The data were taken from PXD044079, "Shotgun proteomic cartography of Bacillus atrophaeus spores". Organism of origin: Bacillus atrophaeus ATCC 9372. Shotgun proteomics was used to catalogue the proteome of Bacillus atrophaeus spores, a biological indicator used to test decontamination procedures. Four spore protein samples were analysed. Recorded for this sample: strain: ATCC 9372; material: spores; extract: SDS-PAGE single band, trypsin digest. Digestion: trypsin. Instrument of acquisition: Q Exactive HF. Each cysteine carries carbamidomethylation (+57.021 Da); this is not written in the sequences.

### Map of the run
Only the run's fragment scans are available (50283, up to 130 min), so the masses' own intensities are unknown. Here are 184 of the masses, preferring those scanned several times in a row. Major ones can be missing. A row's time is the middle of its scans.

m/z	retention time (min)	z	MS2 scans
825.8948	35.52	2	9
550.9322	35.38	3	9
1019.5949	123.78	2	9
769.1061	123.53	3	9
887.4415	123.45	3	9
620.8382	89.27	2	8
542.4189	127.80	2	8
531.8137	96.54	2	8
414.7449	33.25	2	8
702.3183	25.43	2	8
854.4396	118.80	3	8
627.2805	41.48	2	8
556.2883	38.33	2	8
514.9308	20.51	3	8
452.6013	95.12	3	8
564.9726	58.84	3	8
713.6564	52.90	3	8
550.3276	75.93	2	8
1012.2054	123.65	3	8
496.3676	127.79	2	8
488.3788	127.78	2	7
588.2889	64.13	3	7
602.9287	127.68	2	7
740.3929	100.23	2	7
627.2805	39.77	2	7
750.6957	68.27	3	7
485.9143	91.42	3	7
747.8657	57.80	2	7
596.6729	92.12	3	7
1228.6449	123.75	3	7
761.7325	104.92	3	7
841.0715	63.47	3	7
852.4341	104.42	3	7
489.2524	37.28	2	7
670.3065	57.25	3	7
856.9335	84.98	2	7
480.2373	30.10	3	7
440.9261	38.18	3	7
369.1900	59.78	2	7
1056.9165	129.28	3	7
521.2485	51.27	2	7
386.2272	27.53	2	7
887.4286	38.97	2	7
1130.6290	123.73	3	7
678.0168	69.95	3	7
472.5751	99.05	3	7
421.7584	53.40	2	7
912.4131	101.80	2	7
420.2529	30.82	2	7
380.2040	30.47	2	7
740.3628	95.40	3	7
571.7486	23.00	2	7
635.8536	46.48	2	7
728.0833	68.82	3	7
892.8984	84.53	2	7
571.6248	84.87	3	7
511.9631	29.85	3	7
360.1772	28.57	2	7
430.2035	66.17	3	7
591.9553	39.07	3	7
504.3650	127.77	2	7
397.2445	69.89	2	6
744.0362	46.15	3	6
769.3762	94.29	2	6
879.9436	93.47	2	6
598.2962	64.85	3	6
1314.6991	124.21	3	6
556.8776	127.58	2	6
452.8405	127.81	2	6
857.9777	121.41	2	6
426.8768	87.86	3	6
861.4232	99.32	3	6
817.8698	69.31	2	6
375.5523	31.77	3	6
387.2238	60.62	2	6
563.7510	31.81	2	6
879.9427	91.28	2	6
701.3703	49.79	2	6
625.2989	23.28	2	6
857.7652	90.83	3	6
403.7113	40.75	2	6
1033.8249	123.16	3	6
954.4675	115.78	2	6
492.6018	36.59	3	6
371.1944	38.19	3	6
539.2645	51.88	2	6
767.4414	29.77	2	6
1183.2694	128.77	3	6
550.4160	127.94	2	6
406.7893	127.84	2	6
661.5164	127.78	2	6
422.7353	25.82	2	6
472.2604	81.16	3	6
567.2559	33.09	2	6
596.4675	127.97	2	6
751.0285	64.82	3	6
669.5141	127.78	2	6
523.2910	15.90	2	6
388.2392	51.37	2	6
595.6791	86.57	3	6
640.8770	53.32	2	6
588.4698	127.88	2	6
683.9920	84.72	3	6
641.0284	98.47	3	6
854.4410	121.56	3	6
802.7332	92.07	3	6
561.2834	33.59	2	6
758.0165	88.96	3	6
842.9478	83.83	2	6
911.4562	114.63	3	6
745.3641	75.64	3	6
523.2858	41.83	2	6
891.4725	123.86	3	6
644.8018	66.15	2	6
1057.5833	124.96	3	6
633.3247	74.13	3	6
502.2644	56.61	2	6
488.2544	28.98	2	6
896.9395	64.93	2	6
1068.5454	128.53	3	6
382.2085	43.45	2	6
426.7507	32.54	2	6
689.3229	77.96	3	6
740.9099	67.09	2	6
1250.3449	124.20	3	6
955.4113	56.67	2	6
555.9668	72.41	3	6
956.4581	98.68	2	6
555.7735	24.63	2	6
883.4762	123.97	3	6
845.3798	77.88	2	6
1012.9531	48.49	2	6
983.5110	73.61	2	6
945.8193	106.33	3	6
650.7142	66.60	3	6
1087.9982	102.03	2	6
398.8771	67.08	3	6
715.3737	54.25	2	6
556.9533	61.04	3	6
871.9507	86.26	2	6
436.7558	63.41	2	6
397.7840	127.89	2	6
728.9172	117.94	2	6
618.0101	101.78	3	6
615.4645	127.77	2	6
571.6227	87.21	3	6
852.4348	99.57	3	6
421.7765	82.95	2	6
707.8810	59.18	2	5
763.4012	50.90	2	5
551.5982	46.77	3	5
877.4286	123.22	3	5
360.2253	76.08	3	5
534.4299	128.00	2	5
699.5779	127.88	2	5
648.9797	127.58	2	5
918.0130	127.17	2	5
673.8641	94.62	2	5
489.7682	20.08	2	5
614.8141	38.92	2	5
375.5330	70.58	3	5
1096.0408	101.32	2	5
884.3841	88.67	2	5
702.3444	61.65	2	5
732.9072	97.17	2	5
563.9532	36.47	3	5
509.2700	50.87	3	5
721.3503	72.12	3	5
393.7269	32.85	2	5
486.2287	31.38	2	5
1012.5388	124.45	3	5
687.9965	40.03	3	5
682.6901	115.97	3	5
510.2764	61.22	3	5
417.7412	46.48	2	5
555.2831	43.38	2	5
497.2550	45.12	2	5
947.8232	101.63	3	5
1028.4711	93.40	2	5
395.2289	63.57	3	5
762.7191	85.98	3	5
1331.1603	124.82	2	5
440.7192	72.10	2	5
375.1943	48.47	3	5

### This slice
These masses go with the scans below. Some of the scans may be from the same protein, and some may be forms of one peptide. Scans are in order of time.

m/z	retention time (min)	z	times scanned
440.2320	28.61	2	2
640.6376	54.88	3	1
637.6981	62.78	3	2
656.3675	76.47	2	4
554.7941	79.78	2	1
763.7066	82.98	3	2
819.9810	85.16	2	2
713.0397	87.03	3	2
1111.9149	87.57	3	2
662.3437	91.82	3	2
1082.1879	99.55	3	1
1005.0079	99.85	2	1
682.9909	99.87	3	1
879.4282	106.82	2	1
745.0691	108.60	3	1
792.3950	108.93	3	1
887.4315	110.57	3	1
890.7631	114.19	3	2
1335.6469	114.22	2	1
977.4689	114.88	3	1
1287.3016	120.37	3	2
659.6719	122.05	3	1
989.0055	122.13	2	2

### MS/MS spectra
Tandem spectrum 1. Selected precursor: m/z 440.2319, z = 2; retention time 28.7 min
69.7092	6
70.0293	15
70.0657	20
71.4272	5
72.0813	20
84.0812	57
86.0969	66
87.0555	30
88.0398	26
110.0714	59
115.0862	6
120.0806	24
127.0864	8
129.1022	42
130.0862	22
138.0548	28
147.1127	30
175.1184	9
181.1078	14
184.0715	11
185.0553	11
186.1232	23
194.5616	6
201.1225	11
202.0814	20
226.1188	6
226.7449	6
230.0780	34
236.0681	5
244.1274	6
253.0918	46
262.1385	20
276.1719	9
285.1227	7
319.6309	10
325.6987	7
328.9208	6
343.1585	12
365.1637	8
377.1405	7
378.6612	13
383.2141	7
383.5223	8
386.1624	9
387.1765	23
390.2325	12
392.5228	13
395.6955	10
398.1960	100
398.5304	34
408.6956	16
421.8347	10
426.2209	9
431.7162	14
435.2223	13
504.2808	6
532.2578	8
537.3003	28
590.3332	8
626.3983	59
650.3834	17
Best match: NDLFKDK (confidence 99%)
Protein: AppA (BATR1942_03325, A0ABM5LVI0)
Annotation:
y1	147.1127
y2	262.1385
y3	390.2325
y4	537.3003
y5	650.3834
y5(2+)	325.6987
y6(2+)	383.2141
b2	230.0780
b3	343.1585
y1-H2O	129.1022
y1-NH3	130.0862
y2-H2O	244.1274
a1	87.0555
a2	202.0814
parent-NH3(2+)	431.7162
int(DLFK)	504.2808
immonium K-NH3	84.0812
immonium L/I	86.0969
immonium D	88.0398
immonium F	120.0806

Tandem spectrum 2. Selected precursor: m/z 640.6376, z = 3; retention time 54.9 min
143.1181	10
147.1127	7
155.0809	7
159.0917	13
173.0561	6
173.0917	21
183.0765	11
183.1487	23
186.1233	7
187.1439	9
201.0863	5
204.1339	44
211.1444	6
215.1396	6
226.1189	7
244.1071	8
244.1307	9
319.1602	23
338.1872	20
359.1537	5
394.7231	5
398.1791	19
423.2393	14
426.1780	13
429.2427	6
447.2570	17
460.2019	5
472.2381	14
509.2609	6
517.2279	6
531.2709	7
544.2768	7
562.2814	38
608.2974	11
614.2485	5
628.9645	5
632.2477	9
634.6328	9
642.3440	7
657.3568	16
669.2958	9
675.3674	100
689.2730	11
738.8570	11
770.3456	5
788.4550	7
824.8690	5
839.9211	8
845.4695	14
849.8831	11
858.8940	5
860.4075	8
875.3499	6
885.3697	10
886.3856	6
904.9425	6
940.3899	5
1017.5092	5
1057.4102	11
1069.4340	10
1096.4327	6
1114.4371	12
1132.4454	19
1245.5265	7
Best match: EAGWKDTDGDGILDKDGK (confidence 99%)
Protein: AppA (BATR1942_03325, A0ABM5LVI0)
Annotation:
y1	147.1127
y2	204.1339
y3	319.1602
y4	447.2570
y5	562.2814
y6	675.3674
y6(2+)	338.1872
y7	788.4550
y7(2+)	394.7231
y8	845.4695
y8(2+)	423.2393
y10	1017.5092
y10(2+)	509.2609
y14(2+)	738.8570
y16(2+)	860.4075
b2	201.0863
b11	1132.4454
b12	1245.5265
b16(2+)	858.8940
y2-H2O	186.1233
y4-H2O	429.2427
y5-H2O	544.2768
y6-H2O	657.3568
y9-NH3(2+)	472.2381
y12-H2O(2+)	608.2974
b2-H2O	183.0765
b4-H2O	426.1780
b6-H2O	669.2958
b7-H2O	770.3456
b8-H2O	885.3697
b10-H2O	1057.4102
b11-H2O	1114.4371
b16-H2O(2+)	849.8831
a2	173.0917
parent-H2O(3+)	634.6328
int(DG)	173.0561
int(GW)	244.1071
int(KD)	244.1307
int(DKD)	359.1537
int(KDTD)	460.2019
immonium W	159.0917

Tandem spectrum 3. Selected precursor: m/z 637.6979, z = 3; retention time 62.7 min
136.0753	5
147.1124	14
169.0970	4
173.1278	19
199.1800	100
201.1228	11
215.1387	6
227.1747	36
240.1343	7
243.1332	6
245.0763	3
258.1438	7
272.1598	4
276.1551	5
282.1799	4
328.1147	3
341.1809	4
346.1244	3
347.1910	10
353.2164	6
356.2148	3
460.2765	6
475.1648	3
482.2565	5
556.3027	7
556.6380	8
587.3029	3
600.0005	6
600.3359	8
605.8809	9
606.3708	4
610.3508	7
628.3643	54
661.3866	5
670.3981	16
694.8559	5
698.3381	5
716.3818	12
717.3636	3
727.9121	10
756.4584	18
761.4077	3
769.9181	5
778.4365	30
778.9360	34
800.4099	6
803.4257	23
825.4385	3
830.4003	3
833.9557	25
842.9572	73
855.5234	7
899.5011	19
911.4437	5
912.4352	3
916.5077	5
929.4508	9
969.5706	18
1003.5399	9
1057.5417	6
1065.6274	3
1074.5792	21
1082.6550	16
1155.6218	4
Best match: LLETDEKLNVKPALAEK (confidence 99%)
Protein: AppA (BATR1942_03325, A0ABM5LVI0)
Annotation:
y1	147.1124
y2	276.1551
y3	347.1910
y4	460.2765
y6	628.3643
y7	756.4584
y8	855.5234
y9	969.5706
y10	1082.6550
y11(2+)	605.8809
y12(2+)	670.3981
y13(2+)	727.9121
y14(2+)	778.4365
y15(2+)	842.9572
y16(2+)	899.5011
y16(3+)	600.0005
b2	227.1747
b3	356.2148
b10	1155.6218
y2-H2O	258.1438
y6-H2O	610.3508
y10-NH3	1065.6274
y14-NH3(2+)	769.9181
y15-H2O(2+)	833.9557
a2	199.1800
int(PA)	169.0970
int(LE-CO)	215.1387
int(LE)	243.1332
int(DE)	245.0763
int(PAL)	282.1799
int(ETD-H2O)	328.1147
int(ETD)	346.1244
int(PALA)	353.2164
int(ETDE)	475.1648
int(PALAE)	482.2565
y16(3+) isotope	600.3359
y14(2+) isotope	778.9360
Probably co-isolated: TVASISPETTIR, 2+, precursor 637.85. Ions: b2 201.1228, b3 272.1598, y7 803.4257, y8 916.5077, y9 1003.5399, y10 1074.5792

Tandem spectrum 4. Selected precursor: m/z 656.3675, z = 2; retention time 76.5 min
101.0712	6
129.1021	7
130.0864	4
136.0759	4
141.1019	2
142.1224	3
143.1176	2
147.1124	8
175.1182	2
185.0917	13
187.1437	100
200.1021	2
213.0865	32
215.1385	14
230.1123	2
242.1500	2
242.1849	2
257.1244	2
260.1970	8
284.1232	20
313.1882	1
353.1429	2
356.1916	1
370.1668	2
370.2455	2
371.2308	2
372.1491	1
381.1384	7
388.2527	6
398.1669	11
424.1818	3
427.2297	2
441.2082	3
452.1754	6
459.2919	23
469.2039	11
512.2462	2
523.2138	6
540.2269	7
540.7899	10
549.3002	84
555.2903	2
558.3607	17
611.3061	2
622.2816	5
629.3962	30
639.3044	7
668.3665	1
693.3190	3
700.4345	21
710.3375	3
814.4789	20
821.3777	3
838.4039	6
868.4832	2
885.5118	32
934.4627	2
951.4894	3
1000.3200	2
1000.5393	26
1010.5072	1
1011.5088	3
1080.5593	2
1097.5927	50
Best match: TIPDANAAVAQLK (confidence 99%)
Protein: AppA (BATR1942_03325, A0ABM5LVI0)
Annotation:
y1	147.1124
y2	260.1970
y3	388.2527
y4	459.2919
y5	558.3607
y6	629.3962
y7	700.4345
y8	814.4789
y9	885.5118
y10	1000.5393
y11	1097.5927
y11(2+)	549.3002
b2	215.1385
y1-H2O	129.1021
y1-NH3	130.0864
y2-H2O	242.1849
y3-H2O	370.2455
y3-NH3	371.2308
y9-NH3	868.4832
y11-NH3	1080.5593
y11-NH3(2+)	540.7899
a2	187.1437
int(PD-CO)	185.0917
int(AQ)	200.1021
int(PD)	213.0865
int(QL)	242.1500
int(ANA)	257.1244
int(PDA)	284.1232
int(AQL)	313.1882
int(NAAV)	356.1916
int(DANA)	372.1491
int(PDAN)	398.1669
int(PDANA)	469.2039
immonium Q	101.0712

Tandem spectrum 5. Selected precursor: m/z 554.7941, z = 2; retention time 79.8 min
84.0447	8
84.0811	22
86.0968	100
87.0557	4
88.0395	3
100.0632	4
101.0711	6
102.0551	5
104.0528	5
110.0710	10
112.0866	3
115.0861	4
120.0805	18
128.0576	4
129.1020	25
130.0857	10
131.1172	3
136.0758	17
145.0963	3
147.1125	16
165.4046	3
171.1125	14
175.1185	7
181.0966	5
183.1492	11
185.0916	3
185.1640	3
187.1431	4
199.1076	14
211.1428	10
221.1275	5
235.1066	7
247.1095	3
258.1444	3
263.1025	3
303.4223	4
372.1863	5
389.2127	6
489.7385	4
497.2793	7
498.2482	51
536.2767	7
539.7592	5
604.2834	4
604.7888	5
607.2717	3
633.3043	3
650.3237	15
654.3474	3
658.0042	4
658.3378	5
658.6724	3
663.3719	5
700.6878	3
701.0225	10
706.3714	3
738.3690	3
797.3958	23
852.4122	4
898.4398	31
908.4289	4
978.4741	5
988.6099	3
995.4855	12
Best match: IPTFNFNQK (confidence 99%)
Protein: AppA (BATR1942_03325, A0ABM5LVI0)
Annotation:
y1	147.1125
y3	389.2127
y4	536.2767
y5	650.3237
y6	797.3958
y7	898.4398
y8	995.4855
y8(2+)	498.2482
b2	211.1428
y1-H2O	129.1020
y1-NH3	130.0857
y2-NH3	258.1444
y3-NH3	372.1863
y5-NH3	633.3043
y8-NH3	978.4741
y8-NH3(2+)	489.7385
a2	183.1492
int(PT-CO)	171.1125
int(PT-H2O)	181.0966
int(PT)	199.1076
immonium Q-NH3	84.0447
immonium K-NH3	84.0811
immonium L/I	86.0968
immonium N	87.0557
immonium Q	101.0711
immonium F	120.0805

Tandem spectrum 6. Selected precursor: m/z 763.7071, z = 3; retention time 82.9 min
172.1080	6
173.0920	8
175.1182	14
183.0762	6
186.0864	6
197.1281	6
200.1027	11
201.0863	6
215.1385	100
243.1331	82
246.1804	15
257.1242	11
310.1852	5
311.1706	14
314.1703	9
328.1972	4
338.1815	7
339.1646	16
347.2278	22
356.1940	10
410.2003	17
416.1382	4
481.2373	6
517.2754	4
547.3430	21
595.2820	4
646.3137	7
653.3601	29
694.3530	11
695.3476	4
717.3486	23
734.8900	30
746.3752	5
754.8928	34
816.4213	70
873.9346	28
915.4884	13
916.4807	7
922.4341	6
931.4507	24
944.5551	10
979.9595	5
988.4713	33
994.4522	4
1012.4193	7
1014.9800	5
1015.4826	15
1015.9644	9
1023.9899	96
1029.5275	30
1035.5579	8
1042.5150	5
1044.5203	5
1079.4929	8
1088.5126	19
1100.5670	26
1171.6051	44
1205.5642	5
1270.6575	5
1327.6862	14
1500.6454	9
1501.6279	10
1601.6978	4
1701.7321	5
Best match: LEANDDYYGGRPYLDTVTVK (confidence 99%)
Protein: AppA (BATR1942_03325, A0ABM5LVI0)
Annotation:
y2	246.1804
y3	347.2278
y5	547.3430
y12(2+)	653.3601
y13(2+)	734.8900
y14(2+)	816.4213
y15(2+)	873.9346
y16(2+)	931.4507
y17(2+)	988.4713
y18(2+)	1023.9899
y19(2+)	1088.5126
b2	243.1331
b3	314.1703
y17-NH3(2+)	979.9595
y18-H2O(2+)	1014.9800
y18-NH3(2+)	1015.4826
b4-H2O	410.2003
a2	215.1385
int(EA-CO)	173.0920
int(EA-H2O)	183.0762
int(AN)	186.0864
int(EA)	201.0863
int(ANDD)	416.1382
Probably co-isolated: QAGVAANVVAEINDR, 2+, precursor 763.90. Ions: y1 175.1182, b2 200.1027, b3 257.1242, b4 356.1940, y5 646.3137, y6 717.3486, y8 915.4884, y9 1029.5275, y10 1100.5670, y11 1171.6051, y13 1327.6862

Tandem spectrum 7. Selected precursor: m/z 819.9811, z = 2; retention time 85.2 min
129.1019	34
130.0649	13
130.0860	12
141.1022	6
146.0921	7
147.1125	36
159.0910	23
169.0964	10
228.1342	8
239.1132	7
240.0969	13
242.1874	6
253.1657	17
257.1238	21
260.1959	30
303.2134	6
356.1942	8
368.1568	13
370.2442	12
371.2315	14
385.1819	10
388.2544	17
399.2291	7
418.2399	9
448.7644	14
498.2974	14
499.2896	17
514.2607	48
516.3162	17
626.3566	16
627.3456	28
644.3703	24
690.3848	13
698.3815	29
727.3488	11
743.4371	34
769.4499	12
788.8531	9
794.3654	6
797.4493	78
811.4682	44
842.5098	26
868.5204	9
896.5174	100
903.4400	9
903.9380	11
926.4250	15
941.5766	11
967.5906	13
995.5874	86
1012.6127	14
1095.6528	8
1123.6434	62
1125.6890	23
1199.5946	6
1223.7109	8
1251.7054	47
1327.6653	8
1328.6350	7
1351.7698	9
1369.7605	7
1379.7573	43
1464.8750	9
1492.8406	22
Best match: IREDLAVVVQQQLK (confidence 99%)
Protein: AppA (BATR1942_03325, A0ABM5LVI0)
Annotation:
y1	147.1125
y2	260.1959
y3	388.2544
y4	516.3162
y5	644.3703
y6	743.4371
y7	842.5098
y8	941.5766
y9	1012.6127
y10	1125.6890
y12	1369.7605
b4	514.2607
b5	627.3456
b6	698.3815
b7	797.4493
b8	896.5174
b8(2+)	448.7644
b9	995.5874
b9(2+)	498.2974
b10	1123.6434
b11	1251.7054
b11(2+)	626.3566
b12	1379.7573
b12(2+)	690.3848
b13	1492.8406
y1-H2O	129.1019
y1-NH3	130.0860
y2-H2O	242.1874
y3-H2O	370.2442
y3-NH3	371.2315
y4-NH3	499.2896
b2-NH3	253.1657
a7	769.4499
a8	868.5204
a9	967.5906
a10	1095.6528
a11	1223.7109
a12	1351.7698
parent-NH3(2+)	811.4682
int(VQ)	228.1342
int(QQ)	257.1238
int(VQQ)	356.1942
int(QQQ)	385.1819

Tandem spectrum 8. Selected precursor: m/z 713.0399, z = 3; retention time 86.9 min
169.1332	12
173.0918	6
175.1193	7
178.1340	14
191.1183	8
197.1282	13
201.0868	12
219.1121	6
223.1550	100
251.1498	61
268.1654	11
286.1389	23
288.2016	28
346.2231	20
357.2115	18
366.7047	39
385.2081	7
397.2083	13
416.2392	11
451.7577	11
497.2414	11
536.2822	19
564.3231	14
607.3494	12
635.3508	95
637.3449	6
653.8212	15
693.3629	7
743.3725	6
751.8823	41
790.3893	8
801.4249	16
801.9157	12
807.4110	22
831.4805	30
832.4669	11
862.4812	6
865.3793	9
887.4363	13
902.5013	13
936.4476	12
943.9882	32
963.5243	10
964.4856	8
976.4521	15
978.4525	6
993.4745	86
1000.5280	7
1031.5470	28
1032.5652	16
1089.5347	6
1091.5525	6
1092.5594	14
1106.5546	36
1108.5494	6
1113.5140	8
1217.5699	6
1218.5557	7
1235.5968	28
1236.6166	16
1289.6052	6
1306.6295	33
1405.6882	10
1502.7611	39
Best match: HILGDVPVAELGENEFNRK (confidence 99%)
Protein: AppA (BATR1942_03325, A0ABM5LVI0)
Annotation:
y4	564.3231
y5	693.3629
y6	807.4110
y7	936.4476
y8	993.4745
y8(2+)	497.2414
y9	1106.5546
y10	1235.5968
y11	1306.6295
y11(2+)	653.8212
y12	1405.6882
y13	1502.7611
y13(2+)	751.8823
y14(2+)	801.4249
y16(2+)	887.4363
y17(2+)	943.9882
y18(2+)	1000.5280
b2	251.1498
b5	536.2822
b6	635.3508
b7(2+)	366.7047
b8	831.4805
b8(2+)	416.2392
b9	902.5013
b9(2+)	451.7577
b10	1031.5470
y6-NH3	790.3893
y8-NH3	976.4521
y9-NH3	1089.5347
y10-NH3	1218.5557
y11-NH3	1289.6052
y13-NH3(2+)	743.3725
b3-H2O	346.2231
a2	223.1550
int(VP-CO)	169.1332
int(AE-CO)	173.0918
int(VP)	197.1282
int(AE)	201.0868
int(PVA)	268.1654
int(LGD)	286.1389
int(LGDV)	385.2081
int(PVAE)	397.2083

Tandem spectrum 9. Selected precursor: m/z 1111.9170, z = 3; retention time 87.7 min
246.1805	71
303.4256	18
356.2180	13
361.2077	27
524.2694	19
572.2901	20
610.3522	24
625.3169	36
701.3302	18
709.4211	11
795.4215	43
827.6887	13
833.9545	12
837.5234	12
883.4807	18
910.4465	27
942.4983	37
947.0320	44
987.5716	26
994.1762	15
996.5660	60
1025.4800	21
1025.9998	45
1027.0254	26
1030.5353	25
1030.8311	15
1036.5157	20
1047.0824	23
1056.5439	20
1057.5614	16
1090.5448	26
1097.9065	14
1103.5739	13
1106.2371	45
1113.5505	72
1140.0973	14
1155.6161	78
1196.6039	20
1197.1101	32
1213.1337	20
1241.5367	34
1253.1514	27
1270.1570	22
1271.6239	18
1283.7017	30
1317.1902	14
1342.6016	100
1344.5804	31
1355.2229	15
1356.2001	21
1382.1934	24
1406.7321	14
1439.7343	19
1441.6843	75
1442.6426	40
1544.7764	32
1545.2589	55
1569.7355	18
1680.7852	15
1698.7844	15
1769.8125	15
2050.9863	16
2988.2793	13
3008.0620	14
Relative to scan 3, the neutral mass is about 1422.66 Da heavier. Shared peaks include scan 3's b3 and b10. Shifted by that mass, divided by the ion's charge: scan 3's y1 to 1569.7355 (y14 here), y2 to 1698.7844 (y15 here), y3 to 1769.8125 (y16 here), y6 to 2050.9863 (y19 here), y11(2+) to 1317.1902 (y24(2+) here).
Best match: LLETDEKLNVKPALAEKVTESDDGLTYDVK (confidence 99%)
Protein: AppA (BATR1942_03325, A0ABM5LVI0)
Annotation:
y2	246.1805
y3	361.2077
y4	524.2694
y5	625.3169
y7	795.4215
y8	910.4465
y9	1025.4800
y11	1241.5367
y12	1342.6016
y13	1441.6843
y14	1569.7355
y15	1698.7844
y16	1769.8125
y19	2050.9863
y19(2+)	1025.9998
y22(2+)	1196.6039
y23(2+)	1253.1514
y24(2+)	1317.1902
y28(3+)	1036.5157
b3	356.2180
b5	572.2901
b6	701.3302
b8	942.4983
b9	1056.5439
b10	1155.6161
b11	1283.7017
b17(2+)	947.0320
b18(2+)	996.5660
b19(2+)	1047.0824
b23(2+)	1270.1570
b25(2+)	1355.2229
b28(2+)	1544.7764
y15-H2O	1680.7852
y28-H2O(2+)	1545.2589
b18-H2O(2+)	987.5716
parent-NH3(3+)	1106.2371
int(PALAEK)	610.3522
y22(2+) isotope	1197.1101

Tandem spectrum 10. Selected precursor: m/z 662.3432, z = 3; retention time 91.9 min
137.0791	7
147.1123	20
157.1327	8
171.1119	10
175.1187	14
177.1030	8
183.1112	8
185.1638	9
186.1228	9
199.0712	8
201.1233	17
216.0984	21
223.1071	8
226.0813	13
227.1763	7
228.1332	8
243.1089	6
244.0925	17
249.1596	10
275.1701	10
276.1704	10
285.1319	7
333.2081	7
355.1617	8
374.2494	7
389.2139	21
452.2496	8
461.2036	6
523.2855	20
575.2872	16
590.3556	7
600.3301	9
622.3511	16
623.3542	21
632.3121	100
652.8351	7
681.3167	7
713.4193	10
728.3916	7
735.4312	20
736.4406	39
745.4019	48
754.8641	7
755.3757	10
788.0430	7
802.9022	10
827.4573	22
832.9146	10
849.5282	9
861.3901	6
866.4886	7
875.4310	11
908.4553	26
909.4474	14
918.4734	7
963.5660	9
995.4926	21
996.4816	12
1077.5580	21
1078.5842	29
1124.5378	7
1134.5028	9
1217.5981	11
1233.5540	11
Best match: VKSDLGLNYSYIGWNQK (confidence 99%)
Protein: AppA (BATR1942_03325, A0ABM5LVI0)
Annotation:
y1	147.1123
y2	275.1701
y3	389.2139
y4	575.2872
y5	632.3121
y6	745.4019
y7	908.4553
y8	995.4926
b6	600.3301
b7	713.4193
b8	827.4573
b10	1077.5580

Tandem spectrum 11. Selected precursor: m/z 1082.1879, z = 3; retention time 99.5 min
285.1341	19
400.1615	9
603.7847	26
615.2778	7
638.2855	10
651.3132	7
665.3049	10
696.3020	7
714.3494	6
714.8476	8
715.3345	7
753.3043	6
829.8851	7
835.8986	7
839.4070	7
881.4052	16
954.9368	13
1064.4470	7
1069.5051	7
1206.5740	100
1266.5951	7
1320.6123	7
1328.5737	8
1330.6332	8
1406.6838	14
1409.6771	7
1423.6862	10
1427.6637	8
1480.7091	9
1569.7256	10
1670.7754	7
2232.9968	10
Best match: FHDGKELTADDVVFTYSIPLDKDYNGER (confidence 90%)
Protein: AppA (BATR1942_03325, A0ABM5LVI0)
Annotation:
y5	638.2855
y6	753.3043
y7	881.4052
y10	1206.5740
y10(2+)	603.7847
y12	1406.6838
y13	1569.7256
y14	1670.7754
y14(2+)	835.8986
y23(2+)	1330.6332
y26(2+)	1480.7091
b2	285.1341
b3	400.1615
b11(2+)	615.2778
b13	1427.6637
b13(2+)	714.3494
y11-H2O(2+)	651.3132
b6-H2O	696.3020
b13-H2O	1409.6771
b15-NH3(2+)	829.8851
b17-NH3(2+)	954.9368
b13(2+) isotope	714.8476

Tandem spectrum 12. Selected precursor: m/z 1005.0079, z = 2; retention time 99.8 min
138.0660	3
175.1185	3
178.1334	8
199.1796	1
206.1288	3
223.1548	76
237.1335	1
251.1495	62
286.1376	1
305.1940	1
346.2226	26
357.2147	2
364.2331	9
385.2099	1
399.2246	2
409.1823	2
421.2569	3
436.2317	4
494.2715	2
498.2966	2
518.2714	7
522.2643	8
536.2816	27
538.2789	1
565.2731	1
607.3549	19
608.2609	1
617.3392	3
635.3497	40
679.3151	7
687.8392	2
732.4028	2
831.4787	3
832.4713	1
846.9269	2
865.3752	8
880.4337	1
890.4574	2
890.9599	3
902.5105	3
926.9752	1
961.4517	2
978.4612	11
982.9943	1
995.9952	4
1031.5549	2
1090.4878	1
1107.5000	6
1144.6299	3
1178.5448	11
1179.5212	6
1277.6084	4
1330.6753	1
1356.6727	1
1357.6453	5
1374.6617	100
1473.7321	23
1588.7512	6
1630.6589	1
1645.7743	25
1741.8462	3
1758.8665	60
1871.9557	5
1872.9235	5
Relative to scan 8, this peptide measures about 128.10 Da lighter. Shared peaks include that scan's b2, b5, b6, b8, b9 and b10. Moved by the same mass: that scan's y4 to 436.2317 (y3 here), y5 to 565.2731 (y4 here), y6 to 679.3151 (y5 here), y8 to 865.3752 (y7 here), y9 to 978.4612 (y8 here).
Best match: HILGDVPVAELGENEFNR (confidence 99%)
Protein: AppA (BATR1942_03325, A0ABM5LVI0)
Annotation:
y1	175.1185
y3	436.2317
y4	565.2731
y5	679.3151
y7	865.3752
y8	978.4612
y9	1107.5000
y10	1178.5448
y11	1277.6084
y12	1374.6617
y12(2+)	687.8392
y13	1473.7321
y14	1588.7512
y15	1645.7743
y16	1758.8665
y17	1871.9557
b2	251.1495
b3	364.2331
b4	421.2569
b5	536.2816
b6	635.3497
b7	732.4028
b8	831.4787
b9	902.5105
b10	1031.5549
b11	1144.6299
y9-NH3	1090.4878
y12-H2O	1356.6727
y12-NH3	1357.6453
y16-NH3	1741.8462
b3-H2O	346.2226
b5-H2O	518.2714
b6-H2O	617.3392
a2	223.1548
a6	607.3549
parent-H2O(2+)	995.9952
int(LGD)	286.1376
int(LGDV)	385.2099
int(ILGD)	399.2246

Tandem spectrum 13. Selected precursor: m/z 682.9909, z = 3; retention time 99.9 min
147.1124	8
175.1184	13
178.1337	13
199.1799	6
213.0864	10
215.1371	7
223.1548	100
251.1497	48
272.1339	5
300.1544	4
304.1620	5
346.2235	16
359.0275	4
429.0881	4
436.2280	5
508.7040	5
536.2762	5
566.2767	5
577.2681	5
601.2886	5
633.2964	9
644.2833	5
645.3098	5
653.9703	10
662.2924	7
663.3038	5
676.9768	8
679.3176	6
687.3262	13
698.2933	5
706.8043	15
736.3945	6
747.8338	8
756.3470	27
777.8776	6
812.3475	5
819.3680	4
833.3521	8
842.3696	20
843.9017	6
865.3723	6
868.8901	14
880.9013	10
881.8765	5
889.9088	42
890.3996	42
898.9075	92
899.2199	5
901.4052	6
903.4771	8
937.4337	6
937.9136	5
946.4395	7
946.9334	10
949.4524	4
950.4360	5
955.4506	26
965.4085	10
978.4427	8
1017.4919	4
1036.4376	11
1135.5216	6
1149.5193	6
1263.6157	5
Relative to scan 12, this peptide measures about 37.95 Da heavier. Shared peaks include scan 12's b2, b5, y1, y3, y5 and y7. Moved by the same mass, divided by the ion's charge: that scan's y12(2+) to 706.8043.
Best match: HILGDVPVAELGENEFNR and a calcium ion in place of two protons (+37.947 Da), position not fixed by the fragments (confidence 90%)
Protein: AppA (BATR1942_03325, A0ABM5LVI0)
Annotation:
y1	175.1184
y3	436.2280
y5	679.3176
y7	865.3723
y12(2+)	706.8043
y13(2+)	756.3470
y15(2+)	842.3696
y16(2+)	898.9075
y17(2+)	955.4506
b2	251.1497
b5	536.2762
y2-NH3	272.1339
y5-NH3	662.2924
y12-NH3(2+)	698.2933
y13-NH3(2+)	747.8338
y15-H2O(2+)	833.3521
y16-H2O(2+)	889.9088
y16-NH3(2+)	890.3996
y17-H2O(2+)	946.4395
y17-NH3(2+)	946.9334
b3-H2O	346.2235
a2	223.1548
parent-H2O(3+)	676.9768
int(LGE)	300.1544

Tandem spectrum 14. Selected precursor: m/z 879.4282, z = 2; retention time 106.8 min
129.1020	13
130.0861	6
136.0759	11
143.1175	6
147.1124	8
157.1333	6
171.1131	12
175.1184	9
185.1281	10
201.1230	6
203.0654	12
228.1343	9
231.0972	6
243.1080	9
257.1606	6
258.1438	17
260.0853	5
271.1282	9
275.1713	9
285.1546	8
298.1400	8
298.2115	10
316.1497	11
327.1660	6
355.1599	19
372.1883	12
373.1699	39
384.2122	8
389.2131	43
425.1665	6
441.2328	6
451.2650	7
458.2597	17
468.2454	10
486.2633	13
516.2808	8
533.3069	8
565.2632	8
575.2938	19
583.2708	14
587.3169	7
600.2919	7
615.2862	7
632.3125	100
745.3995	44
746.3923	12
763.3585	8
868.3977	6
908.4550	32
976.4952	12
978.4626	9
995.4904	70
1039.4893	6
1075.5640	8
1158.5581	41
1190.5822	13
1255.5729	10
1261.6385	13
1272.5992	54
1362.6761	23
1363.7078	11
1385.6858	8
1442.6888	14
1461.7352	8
Against scan 10, the neutral mass is about 227.17 Da lighter. The peaks in common include scan 10's y1, y2, y3, y4, y5, y6, y7 and y8. Shifted by that mass: scan 10's b6 to 373.1699 (b4 here), b8 to 600.2919 (b6 here).
Best match: SDLGLNYSYIGWNQK (confidence 99%)
Protein: AppA (BATR1942_03325, A0ABM5LVI0)
Annotation:
y1	147.1124
y2	275.1713
y3	389.2131
y4	575.2938
y5	632.3125
y6	745.3995
y7	908.4550
y8	995.4904
y9	1158.5581
y10	1272.5992
y11	1385.6858
y12	1442.6888
b2	203.0654
b3	316.1497
b4	373.1699
b6	600.2919
b7	763.3585
y1-H2O	129.1020
y1-NH3	130.0861
y2-H2O	257.1606
y2-NH3	258.1438
y3-NH3	372.1883
y5-NH3	615.2862
y8-NH3	978.4626
y10-NH3	1255.5729
b3-H2O	298.1400
b4-H2O	355.1599
b5-H2O	468.2454
b6-NH3	583.2708
int(LG-CO)	143.1175
int(LG)	171.1131
int(LN)	228.1343
int(NQ)	243.1080
int(GLN)	285.1546
immonium Y	136.0759
Probably co-isolated: ALIVTADVNETVSLSAR, 2+, precursor 879.98. Ions: y1 175.1184, b2 185.1281, b3 298.2115, y10 1075.5640, y12 1261.6385, y13 1362.6761

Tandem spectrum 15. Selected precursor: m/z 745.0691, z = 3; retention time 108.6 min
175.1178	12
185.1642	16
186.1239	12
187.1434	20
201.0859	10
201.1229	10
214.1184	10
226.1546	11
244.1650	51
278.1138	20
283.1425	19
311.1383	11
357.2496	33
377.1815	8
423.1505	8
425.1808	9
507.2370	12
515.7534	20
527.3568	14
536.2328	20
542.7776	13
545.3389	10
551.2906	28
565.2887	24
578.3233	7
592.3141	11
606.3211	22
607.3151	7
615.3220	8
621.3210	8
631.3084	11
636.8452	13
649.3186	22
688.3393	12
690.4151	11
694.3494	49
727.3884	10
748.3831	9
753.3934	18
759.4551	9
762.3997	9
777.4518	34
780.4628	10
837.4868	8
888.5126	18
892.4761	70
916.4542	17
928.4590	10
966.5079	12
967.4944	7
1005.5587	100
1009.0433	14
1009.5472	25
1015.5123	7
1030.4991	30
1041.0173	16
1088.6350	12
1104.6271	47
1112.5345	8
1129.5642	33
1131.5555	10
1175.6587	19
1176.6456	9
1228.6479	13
Best match: KKDAYFYNVVLDSYGILPK (confidence 99%)
Protein: AppA (BATR1942_03325, A0ABM5LVI0)
Annotation:
y2	244.1650
y3	357.2496
y5	527.3568
y6	690.4151
y7	777.4518
y8	892.4761
y9	1005.5587
y10	1104.6271
b5	606.3211
b6	753.3934
b7	916.4542
b8	1030.4991
b8(2+)	515.7534
b9	1129.5642
b9(2+)	565.2887
b10	1228.6479
y2-H2O	226.1546
b8-NH3(2+)	507.2370
b9-NH3	1112.5345
int(NV-CO)	186.1239
int(NV)	214.1184
int(YN)	278.1138
int(YF-CO)	283.1425
int(YF)	311.1383
int(YNV)	377.1815
int(DSYG)	423.1505
int(FYN)	425.1808

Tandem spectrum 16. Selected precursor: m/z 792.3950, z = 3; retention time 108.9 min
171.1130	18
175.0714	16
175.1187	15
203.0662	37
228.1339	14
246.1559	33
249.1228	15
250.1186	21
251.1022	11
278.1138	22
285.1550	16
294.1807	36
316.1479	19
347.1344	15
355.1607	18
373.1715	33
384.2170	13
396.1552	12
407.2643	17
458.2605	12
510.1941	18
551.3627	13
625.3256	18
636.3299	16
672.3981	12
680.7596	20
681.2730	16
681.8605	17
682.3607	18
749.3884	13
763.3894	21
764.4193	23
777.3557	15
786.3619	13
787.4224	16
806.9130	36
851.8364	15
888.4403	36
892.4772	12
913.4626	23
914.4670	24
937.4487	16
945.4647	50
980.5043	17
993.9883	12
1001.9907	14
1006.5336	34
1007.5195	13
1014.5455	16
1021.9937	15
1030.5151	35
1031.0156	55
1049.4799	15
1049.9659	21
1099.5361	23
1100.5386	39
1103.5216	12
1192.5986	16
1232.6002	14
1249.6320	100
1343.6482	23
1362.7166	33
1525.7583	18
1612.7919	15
Compared with scan 14, the neutral mass is about 617.32 Da heavier. Recurring here: scan 14's b2, b3 and b4. Moved by the same mass: scan 14's y1 to 764.4193 (y6 here), y2 to 892.4772 (y7 here), y3 to 1006.5336 (y8 here), y4 to 1192.5986 (y9 here), y5 to 1249.6320 (y10 here).
Best match: SDLGLNYSYIGWNQKNDLFK (confidence 99%)
Protein: AppA (BATR1942_03325, A0ABM5LVI0)
Annotation:
y2	294.1807
y3	407.2643
y5	636.3299
y6	764.4193
y7	892.4772
y8	1006.5336
y9	1192.5986
y10	1249.6320
y10(2+)	625.3256
y11	1362.7166
y11(2+)	681.8605
y12	1525.7583
y12(2+)	763.3894
y13	1612.7919
y13(2+)	806.9130
y14(2+)	888.4403
y15(2+)	945.4647
y16(2+)	1001.9907
y17(2+)	1030.5151
b2	203.0662
b3	316.1479
b4	373.1715
y10-NH3	1232.6002
y17-NH3(2+)	1021.9937
b4-H2O	355.1607
a2	175.0714
int(LG)	171.1130
int(LN)	228.1339
int(NY-CO)	250.1186
int(YS)	251.1022
int(NY)	278.1138
int(GLN)	285.1550
y11(2+) isotope	682.3607
y17(2+) isotope	1031.0156

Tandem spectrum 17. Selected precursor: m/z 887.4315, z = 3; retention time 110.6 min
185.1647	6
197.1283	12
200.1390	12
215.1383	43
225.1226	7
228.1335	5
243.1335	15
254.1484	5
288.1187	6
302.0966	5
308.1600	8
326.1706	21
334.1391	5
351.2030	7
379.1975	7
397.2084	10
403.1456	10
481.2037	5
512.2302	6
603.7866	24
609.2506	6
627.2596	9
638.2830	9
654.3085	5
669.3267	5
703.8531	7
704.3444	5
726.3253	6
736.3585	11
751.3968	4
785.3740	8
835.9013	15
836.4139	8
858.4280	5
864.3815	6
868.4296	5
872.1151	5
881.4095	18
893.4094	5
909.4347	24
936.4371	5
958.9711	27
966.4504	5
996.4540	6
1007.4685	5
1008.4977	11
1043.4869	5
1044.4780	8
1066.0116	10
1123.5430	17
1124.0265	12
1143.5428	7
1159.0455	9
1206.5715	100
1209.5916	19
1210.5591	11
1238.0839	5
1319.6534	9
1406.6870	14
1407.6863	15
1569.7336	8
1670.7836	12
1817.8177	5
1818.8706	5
Against scan 11, this peptide measures about 584.27 Da lighter. Shared peaks include scan 11's y5, y7, y10, y10(2+), y12, y13, y14 and y14(2+).
Best match: ELTADDVVFTYSIPLDKDYNGER (confidence 99%)
Protein: AppA (BATR1942_03325, A0ABM5LVI0)
Annotation:
y5	638.2830
y7	881.4095
y8	996.4540
y10	1206.5715
y10(2+)	603.7866
y11	1319.6534
y12	1406.6870
y12(2+)	703.8531
y13	1569.7336
y13(2+)	785.3740
y14	1670.7836
y14(2+)	835.9013
y15(2+)	909.4347
y16(2+)	958.9711
y17(2+)	1008.4977
y18(2+)	1066.0116
y19(2+)	1123.5430
y20(2+)	1159.0455
y21(2+)	1209.5916
b2	243.1335
y7-NH3	864.3815
b2-H2O	225.1226
b3-H2O	326.1706
b4-H2O	397.2084
b5-H2O	512.2302
b6-H2O	627.2596
b7-H2O	726.3253
a2	215.1383
int(TAD)	288.1187
int(ADD)	302.0966
int(TADD)	403.1456
y12 isotope	1407.6863

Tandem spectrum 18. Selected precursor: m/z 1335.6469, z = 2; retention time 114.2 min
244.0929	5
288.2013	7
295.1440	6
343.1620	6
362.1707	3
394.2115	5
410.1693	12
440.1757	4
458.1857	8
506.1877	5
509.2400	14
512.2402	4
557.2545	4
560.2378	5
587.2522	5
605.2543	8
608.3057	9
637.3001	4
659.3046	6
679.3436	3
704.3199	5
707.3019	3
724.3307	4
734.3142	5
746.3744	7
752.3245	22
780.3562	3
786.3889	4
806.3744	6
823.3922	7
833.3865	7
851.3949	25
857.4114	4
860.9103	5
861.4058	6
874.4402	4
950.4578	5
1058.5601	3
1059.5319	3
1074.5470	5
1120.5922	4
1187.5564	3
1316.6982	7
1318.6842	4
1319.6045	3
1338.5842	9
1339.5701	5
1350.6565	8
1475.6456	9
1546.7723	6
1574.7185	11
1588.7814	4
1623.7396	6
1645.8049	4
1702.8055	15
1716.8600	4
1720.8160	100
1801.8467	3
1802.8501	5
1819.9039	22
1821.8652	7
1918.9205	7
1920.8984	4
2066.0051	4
Best match: AGDVDFFVVPGTDFETVQTFDHVK (confidence 99%)
Protein: AppA (BATR1942_03325, A0ABM5LVI0)
Annotation:
y6	746.3744
y7	874.4402
y9	1074.5470
y11	1350.6565
y14	1623.7396
y15	1720.8160
y15(2+)	860.9103
y16	1819.9039
y17	1918.9205
y18	2066.0051
b3	244.0929
b4	343.1620
b5	458.1857
b6	605.2543
b7	752.3245
b8	851.3949
b9	950.4578
y7-NH3	857.4114
y15-H2O	1702.8055
y16-H2O	1801.8467
y16-NH3	1802.8501
b5-H2O	440.1757
b6-H2O	587.2522
b7-H2O	734.3142
b8-H2O	833.3865
b12-H2O	1187.5564
a7	724.3307
a8	823.3922
int(FF)	295.1440
int(VDF)	362.1707
int(FFV)	394.2115
int(DFF)	410.1693
int(VDFF)	509.2400
y15(2+) isotope	861.4058

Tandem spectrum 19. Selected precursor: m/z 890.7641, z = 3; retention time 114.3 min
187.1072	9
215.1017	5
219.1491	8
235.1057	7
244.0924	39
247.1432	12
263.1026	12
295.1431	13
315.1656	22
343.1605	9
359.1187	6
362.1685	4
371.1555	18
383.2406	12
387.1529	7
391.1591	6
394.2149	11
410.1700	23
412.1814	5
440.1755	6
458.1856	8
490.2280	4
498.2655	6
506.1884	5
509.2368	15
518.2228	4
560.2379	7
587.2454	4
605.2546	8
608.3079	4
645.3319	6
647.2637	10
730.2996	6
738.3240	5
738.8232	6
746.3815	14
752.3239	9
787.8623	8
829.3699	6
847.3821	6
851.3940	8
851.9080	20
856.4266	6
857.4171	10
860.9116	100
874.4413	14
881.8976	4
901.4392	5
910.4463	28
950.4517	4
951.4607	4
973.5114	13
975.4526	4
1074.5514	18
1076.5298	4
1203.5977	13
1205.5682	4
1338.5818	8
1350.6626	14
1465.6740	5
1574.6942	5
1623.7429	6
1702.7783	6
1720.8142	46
Same neutral mass as scan 18, in a different charge state and at about the same time. Recurring here: that scan's b9, y6, y7, y9, y11, y14, y15 and y15(2+).
Best match: AGDVDFFVVPGTDFETVQTFDHVK (confidence 99%)
Protein: AppA (BATR1942_03325, A0ABM5LVI0)
Annotation:
y3	383.2406
y4	498.2655
y5	645.3319
y6	746.3815
y7	874.4413
y8	973.5114
y9	1074.5514
y10	1203.5977
y11	1350.6626
y12	1465.6740
y14	1623.7429
y15	1720.8142
y15(2+)	860.9116
y16(2+)	910.4463
b3	244.0924
b4	343.1605
b5	458.1856
b6	605.2546
b7	752.3239
b8	851.3940
b9	950.4517
b12	1205.5682
y7-H2O	856.4266
y7-NH3	857.4171
y15-H2O(2+)	851.9080
y16-H2O(2+)	901.4392
y17-NH3(2+)	951.4607
b5-H2O	440.1755
b6-H2O	587.2454
a4	315.1656
int(DV-CO)	187.1072
int(DV)	215.1017
int(FV-CO)	219.1491
int(DF-CO)	235.1057
int(FV)	247.1432
int(DF)	263.1026
int(FF)	295.1431
int(VDF)	362.1685
int(PGTD)	371.1555
int(GDVD)	387.1529
int(FFV)	394.2149
int(DFF)	410.1700
int(VDFF)	509.2368
int(PGTDF)	518.2228
int(PGTDFE)	647.2637

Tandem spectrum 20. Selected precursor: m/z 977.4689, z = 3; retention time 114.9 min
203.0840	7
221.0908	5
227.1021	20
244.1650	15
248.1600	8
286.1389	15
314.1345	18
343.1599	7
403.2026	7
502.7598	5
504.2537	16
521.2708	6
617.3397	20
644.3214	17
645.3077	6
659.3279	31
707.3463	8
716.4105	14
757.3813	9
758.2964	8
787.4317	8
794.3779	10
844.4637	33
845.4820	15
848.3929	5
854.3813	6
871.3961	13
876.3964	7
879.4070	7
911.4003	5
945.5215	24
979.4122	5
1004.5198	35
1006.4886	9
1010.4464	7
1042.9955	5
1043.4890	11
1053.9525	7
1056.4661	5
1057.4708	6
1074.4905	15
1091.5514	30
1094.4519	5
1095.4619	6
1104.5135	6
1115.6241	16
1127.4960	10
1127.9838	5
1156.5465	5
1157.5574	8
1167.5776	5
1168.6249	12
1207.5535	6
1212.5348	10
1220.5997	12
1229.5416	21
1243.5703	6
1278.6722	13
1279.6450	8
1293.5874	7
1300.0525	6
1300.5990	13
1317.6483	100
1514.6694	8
Best match: AMVDQVLNGDGEVADVPESPLSWNYPK (confidence 99%)
Protein: AppA (BATR1942_03325, A0ABM5LVI0)
Annotation:
y2	244.1650
y4	521.2708
y5	707.3463
y6	794.3779
y8	1004.5198
y8(2+)	502.7598
y9	1091.5514
y10	1220.5997
y11	1317.6483
y11(2+)	659.3279
b2	203.0840
b7	757.3813
b10	1043.4890
b12	1229.5416
b15	1514.6694
y4-NH3	504.2537
y11-NH3	1300.5990
b12-NH3	1212.5348
int(PE)	227.1021
int(GEV)	286.1389
int(PES)	314.1345
int(VDQ)	343.1599

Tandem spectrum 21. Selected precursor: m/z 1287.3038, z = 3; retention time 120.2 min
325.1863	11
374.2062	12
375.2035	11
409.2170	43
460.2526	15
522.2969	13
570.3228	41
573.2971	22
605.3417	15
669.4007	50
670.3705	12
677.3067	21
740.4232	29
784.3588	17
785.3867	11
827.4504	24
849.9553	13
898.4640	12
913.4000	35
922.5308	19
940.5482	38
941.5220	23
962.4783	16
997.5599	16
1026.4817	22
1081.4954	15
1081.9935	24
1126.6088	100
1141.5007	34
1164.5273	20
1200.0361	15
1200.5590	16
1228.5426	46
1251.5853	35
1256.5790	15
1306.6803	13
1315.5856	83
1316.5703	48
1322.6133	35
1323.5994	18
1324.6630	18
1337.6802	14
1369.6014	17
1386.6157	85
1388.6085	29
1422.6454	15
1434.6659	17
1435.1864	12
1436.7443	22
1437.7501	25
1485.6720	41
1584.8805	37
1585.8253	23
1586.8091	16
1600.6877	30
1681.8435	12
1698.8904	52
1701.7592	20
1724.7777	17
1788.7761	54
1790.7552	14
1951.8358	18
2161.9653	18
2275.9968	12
Best match: KGGDLVVASIGEPTLFNPLYSTDVASSDIEDM(+15.99)IFSR (confidence 99%)
Protein: AppA (BATR1942_03325, A0ABM5LVI0)
Annotation:
y3	409.2170
y4	522.2969
y6	784.3588
y7	913.4000
y8	1026.4817
y9	1141.5007
y10	1228.5426
y11	1315.5856
y12	1386.6157
y13	1485.6720
y14	1600.6877
y15	1701.7592
y16	1788.7761
y17	1951.8358
y19	2161.9653
y19(2+)	1081.4954
y20	2275.9968
b6	570.3228
b7	669.4007
b8	740.4232
b9	827.4504
b10	940.5482
b11	997.5599
b12	1126.6088
b16	1584.8805
b17	1698.8904
b17(2+)	849.9553
b18(2+)	898.4640
y12-CH4SO	1322.6133
y12-NH3	1369.6014
y16-CH4SO	1724.7777
b10-H2O	922.5308
b14-H2O	1306.6803
b17-NH3	1681.8435
int(NPL)	325.1863
int(PLY)	374.2062
int(PTLFN)	573.2971
int(PLYSTD)	677.3067
y19(2+) isotope	1081.9935

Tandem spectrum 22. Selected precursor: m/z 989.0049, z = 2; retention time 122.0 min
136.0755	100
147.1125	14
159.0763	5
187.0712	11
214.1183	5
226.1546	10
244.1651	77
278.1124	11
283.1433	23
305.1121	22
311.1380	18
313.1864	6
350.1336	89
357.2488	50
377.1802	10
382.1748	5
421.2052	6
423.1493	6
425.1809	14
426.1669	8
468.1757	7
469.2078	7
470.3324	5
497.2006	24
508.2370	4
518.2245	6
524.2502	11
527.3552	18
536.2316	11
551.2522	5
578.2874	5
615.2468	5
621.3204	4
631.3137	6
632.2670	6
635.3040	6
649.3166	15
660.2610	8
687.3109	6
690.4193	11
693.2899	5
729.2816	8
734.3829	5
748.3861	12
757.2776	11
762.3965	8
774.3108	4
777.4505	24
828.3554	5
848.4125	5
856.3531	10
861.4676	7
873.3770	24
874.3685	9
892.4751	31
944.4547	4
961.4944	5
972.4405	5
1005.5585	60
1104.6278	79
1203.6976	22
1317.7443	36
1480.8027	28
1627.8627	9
Compared with scan 15, the neutral mass is about 256.19 Da lighter. Recurring here: that scan's y2, y3, y5, y6, y7, y8, y9 and y10. Moved by the same mass: that scan's b5 to 350.1336 (b3 here), b6 to 497.2006 (b4 here), b7 to 660.2610 (b5 here), b8 to 774.3108 (b6 here), b9 to 873.3770 (b7 here).
Best match: DAYFYNVVLDSYGILPK (confidence 99%)
Protein: AppA (BATR1942_03325, A0ABM5LVI0)
Annotation:
y1	147.1125
y2	244.1651
y3	357.2488
y4	470.3324
y5	527.3552
y6	690.4193
y7	777.4505
y8	892.4751
y9	1005.5585
y10	1104.6278
y11	1203.6976
y12	1317.7443
y13	1480.8027
y14	1627.8627
b2	187.0712
b3	350.1336
b4	497.2006
b5	660.2610
b6	774.3108
b7	873.3770
b8	972.4405
y2-H2O	226.1546
b6-NH3	757.2776
b7-NH3	856.3531
a2	159.0763
a4	469.2078
a5	632.2670
a8	944.4547
int(NV)	214.1183
int(YN)	278.1124
int(YF-CO)	283.1433
int(YF)	311.1380
int(NVV)	313.1864
int(YNV)	377.1802
int(AYF)	382.1748
int(SYGI)	421.2052
int(DSYG)	423.1493
int(FYN)	425.1809
int(FYNV)	524.2502
immonium Y	136.0755

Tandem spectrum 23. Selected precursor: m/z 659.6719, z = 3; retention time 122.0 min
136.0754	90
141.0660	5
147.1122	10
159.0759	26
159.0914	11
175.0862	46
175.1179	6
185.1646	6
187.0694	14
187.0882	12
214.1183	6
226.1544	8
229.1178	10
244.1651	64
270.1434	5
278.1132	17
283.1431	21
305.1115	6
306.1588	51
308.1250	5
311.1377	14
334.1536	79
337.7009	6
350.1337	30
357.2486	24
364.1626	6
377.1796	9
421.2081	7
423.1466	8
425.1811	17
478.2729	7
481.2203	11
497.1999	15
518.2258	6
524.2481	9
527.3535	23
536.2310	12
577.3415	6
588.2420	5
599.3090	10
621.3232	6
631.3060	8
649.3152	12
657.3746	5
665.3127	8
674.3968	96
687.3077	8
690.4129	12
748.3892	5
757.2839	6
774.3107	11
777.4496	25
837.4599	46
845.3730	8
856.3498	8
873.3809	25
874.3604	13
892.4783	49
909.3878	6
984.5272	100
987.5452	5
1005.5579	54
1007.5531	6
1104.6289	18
The same neutral mass as scan 22, at another charge and at about the same time. Shared peaks include scan 22's y2, y3, y5, y6, y7, y8, y9 and y10.
Best match: DAYFYNVVLDSYGILPK (confidence 99%)
Protein: AppA (BATR1942_03325, A0ABM5LVI0)
Annotation:
y1	147.1122
y2	244.1651
y3	357.2486
y5	527.3535
y6	690.4129
y7	777.4496
y8	892.4783
y9	1005.5579
y10	1104.6289
y16(3+)	621.3232
b2	187.0694
b3	350.1337
b4	497.1999
b6	774.3107
b7	873.3809
y2-H2O	226.1544
y9-H2O	987.5452
b6-NH3	757.2839
b7-NH3	856.3498
a2	159.0759
int(NV)	214.1183
int(LD)	229.1178
int(YN)	278.1132
int(YF-CO)	283.1431
int(SYG)	308.1250
int(YF)	311.1377
int(YNV)	377.1796
int(SYGI)	421.2081
int(DSYG)	423.1466
int(FYN)	425.1811
int(FYNV)	524.2481
int(YFYN)	588.2420
immonium Y	136.0754
Probably co-isolated: FWFYPVFVGR, 2+, precursor 659.34. Ions: y1 175.1179, b2 334.1536, y4 478.2729, b3 481.2203, y5 577.3415, y6 674.3968, y7 837.4599, y8 984.5272

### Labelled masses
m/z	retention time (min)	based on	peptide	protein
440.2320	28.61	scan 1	NDLFKDK	AppA (A0ABM5LVI0)
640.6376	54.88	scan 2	EAGWKDTDGDGILDKDGK	AppA (A0ABM5LVI0)
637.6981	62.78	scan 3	LLETDEKLNVKPALAEK	AppA (A0ABM5LVI0)
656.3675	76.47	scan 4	TIPDANAAVAQLK	AppA (A0ABM5LVI0)
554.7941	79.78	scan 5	IPTFNFNQK	AppA (A0ABM5LVI0)
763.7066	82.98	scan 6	LEANDDYYGGRPYLDTVTVK	AppA (A0ABM5LVI0)
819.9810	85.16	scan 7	IREDLAVVVQQQLK	AppA (A0ABM5LVI0)
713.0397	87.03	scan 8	HILGDVPVAELGENEFNRK	AppA (A0ABM5LVI0)
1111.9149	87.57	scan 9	LLETDEKLNVKPALAEKVTESDDGLTYDVK	AppA (A0ABM5LVI0)
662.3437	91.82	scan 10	VKSDLGLNYSYIGWNQK	AppA (A0ABM5LVI0)
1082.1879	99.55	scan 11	FHDGKELTADDVVFTYSIPLDKDYNGER	AppA (A0ABM5LVI0)
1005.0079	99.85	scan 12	HILGDVPVAELGENEFNR	AppA (A0ABM5LVI0)
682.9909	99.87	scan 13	HILGDVPVAELGENEFNR, carrying a calcium ion in place of two protons (+37.947 Da) at an undetermined site	AppA (A0ABM5LVI0)
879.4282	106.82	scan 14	SDLGLNYSYIGWNQK	AppA (A0ABM5LVI0)
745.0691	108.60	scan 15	KKDAYFYNVVLDSYGILPK	AppA (A0ABM5LVI0)
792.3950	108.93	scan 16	SDLGLNYSYIGWNQKNDLFK	AppA (A0ABM5LVI0)
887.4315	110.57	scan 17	ELTADDVVFTYSIPLDKDYNGER	AppA (A0ABM5LVI0)
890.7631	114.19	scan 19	AGDVDFFVVPGTDFETVQTFDHVK	AppA (A0ABM5LVI0)
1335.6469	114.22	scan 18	AGDVDFFVVPGTDFETVQTFDHVK	AppA (A0ABM5LVI0)
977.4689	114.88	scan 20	AMVDQVLNGDGEVADVPESPLSWNYPK	AppA (A0ABM5LVI0)
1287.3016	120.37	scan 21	KGGDLVVASIGEPTLFNPLYSTDVASSDIEDM(+15.99)IFSR	AppA (A0ABM5LVI0)
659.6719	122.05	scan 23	DAYFYNVVLDSYGILPK	AppA (A0ABM5LVI0)
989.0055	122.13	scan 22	DAYFYNVVLDSYGILPK	AppA (A0ABM5LVI0)

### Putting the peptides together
- Scans 1, 2, 3, 4, 5, 6, 7, 8, 9, 10, 11, 12, 13, 14, 15, 16, 17, 18, 19, 20, 21, 22 and 23: 20 peptides of AppA (BATR1942_03325, A0ABM5LVI0). These scans cover residues 42-107, 114-141, 165-202, 223-303, 317-343, 346-354, 362-379 and 393-406 of its 541 residues.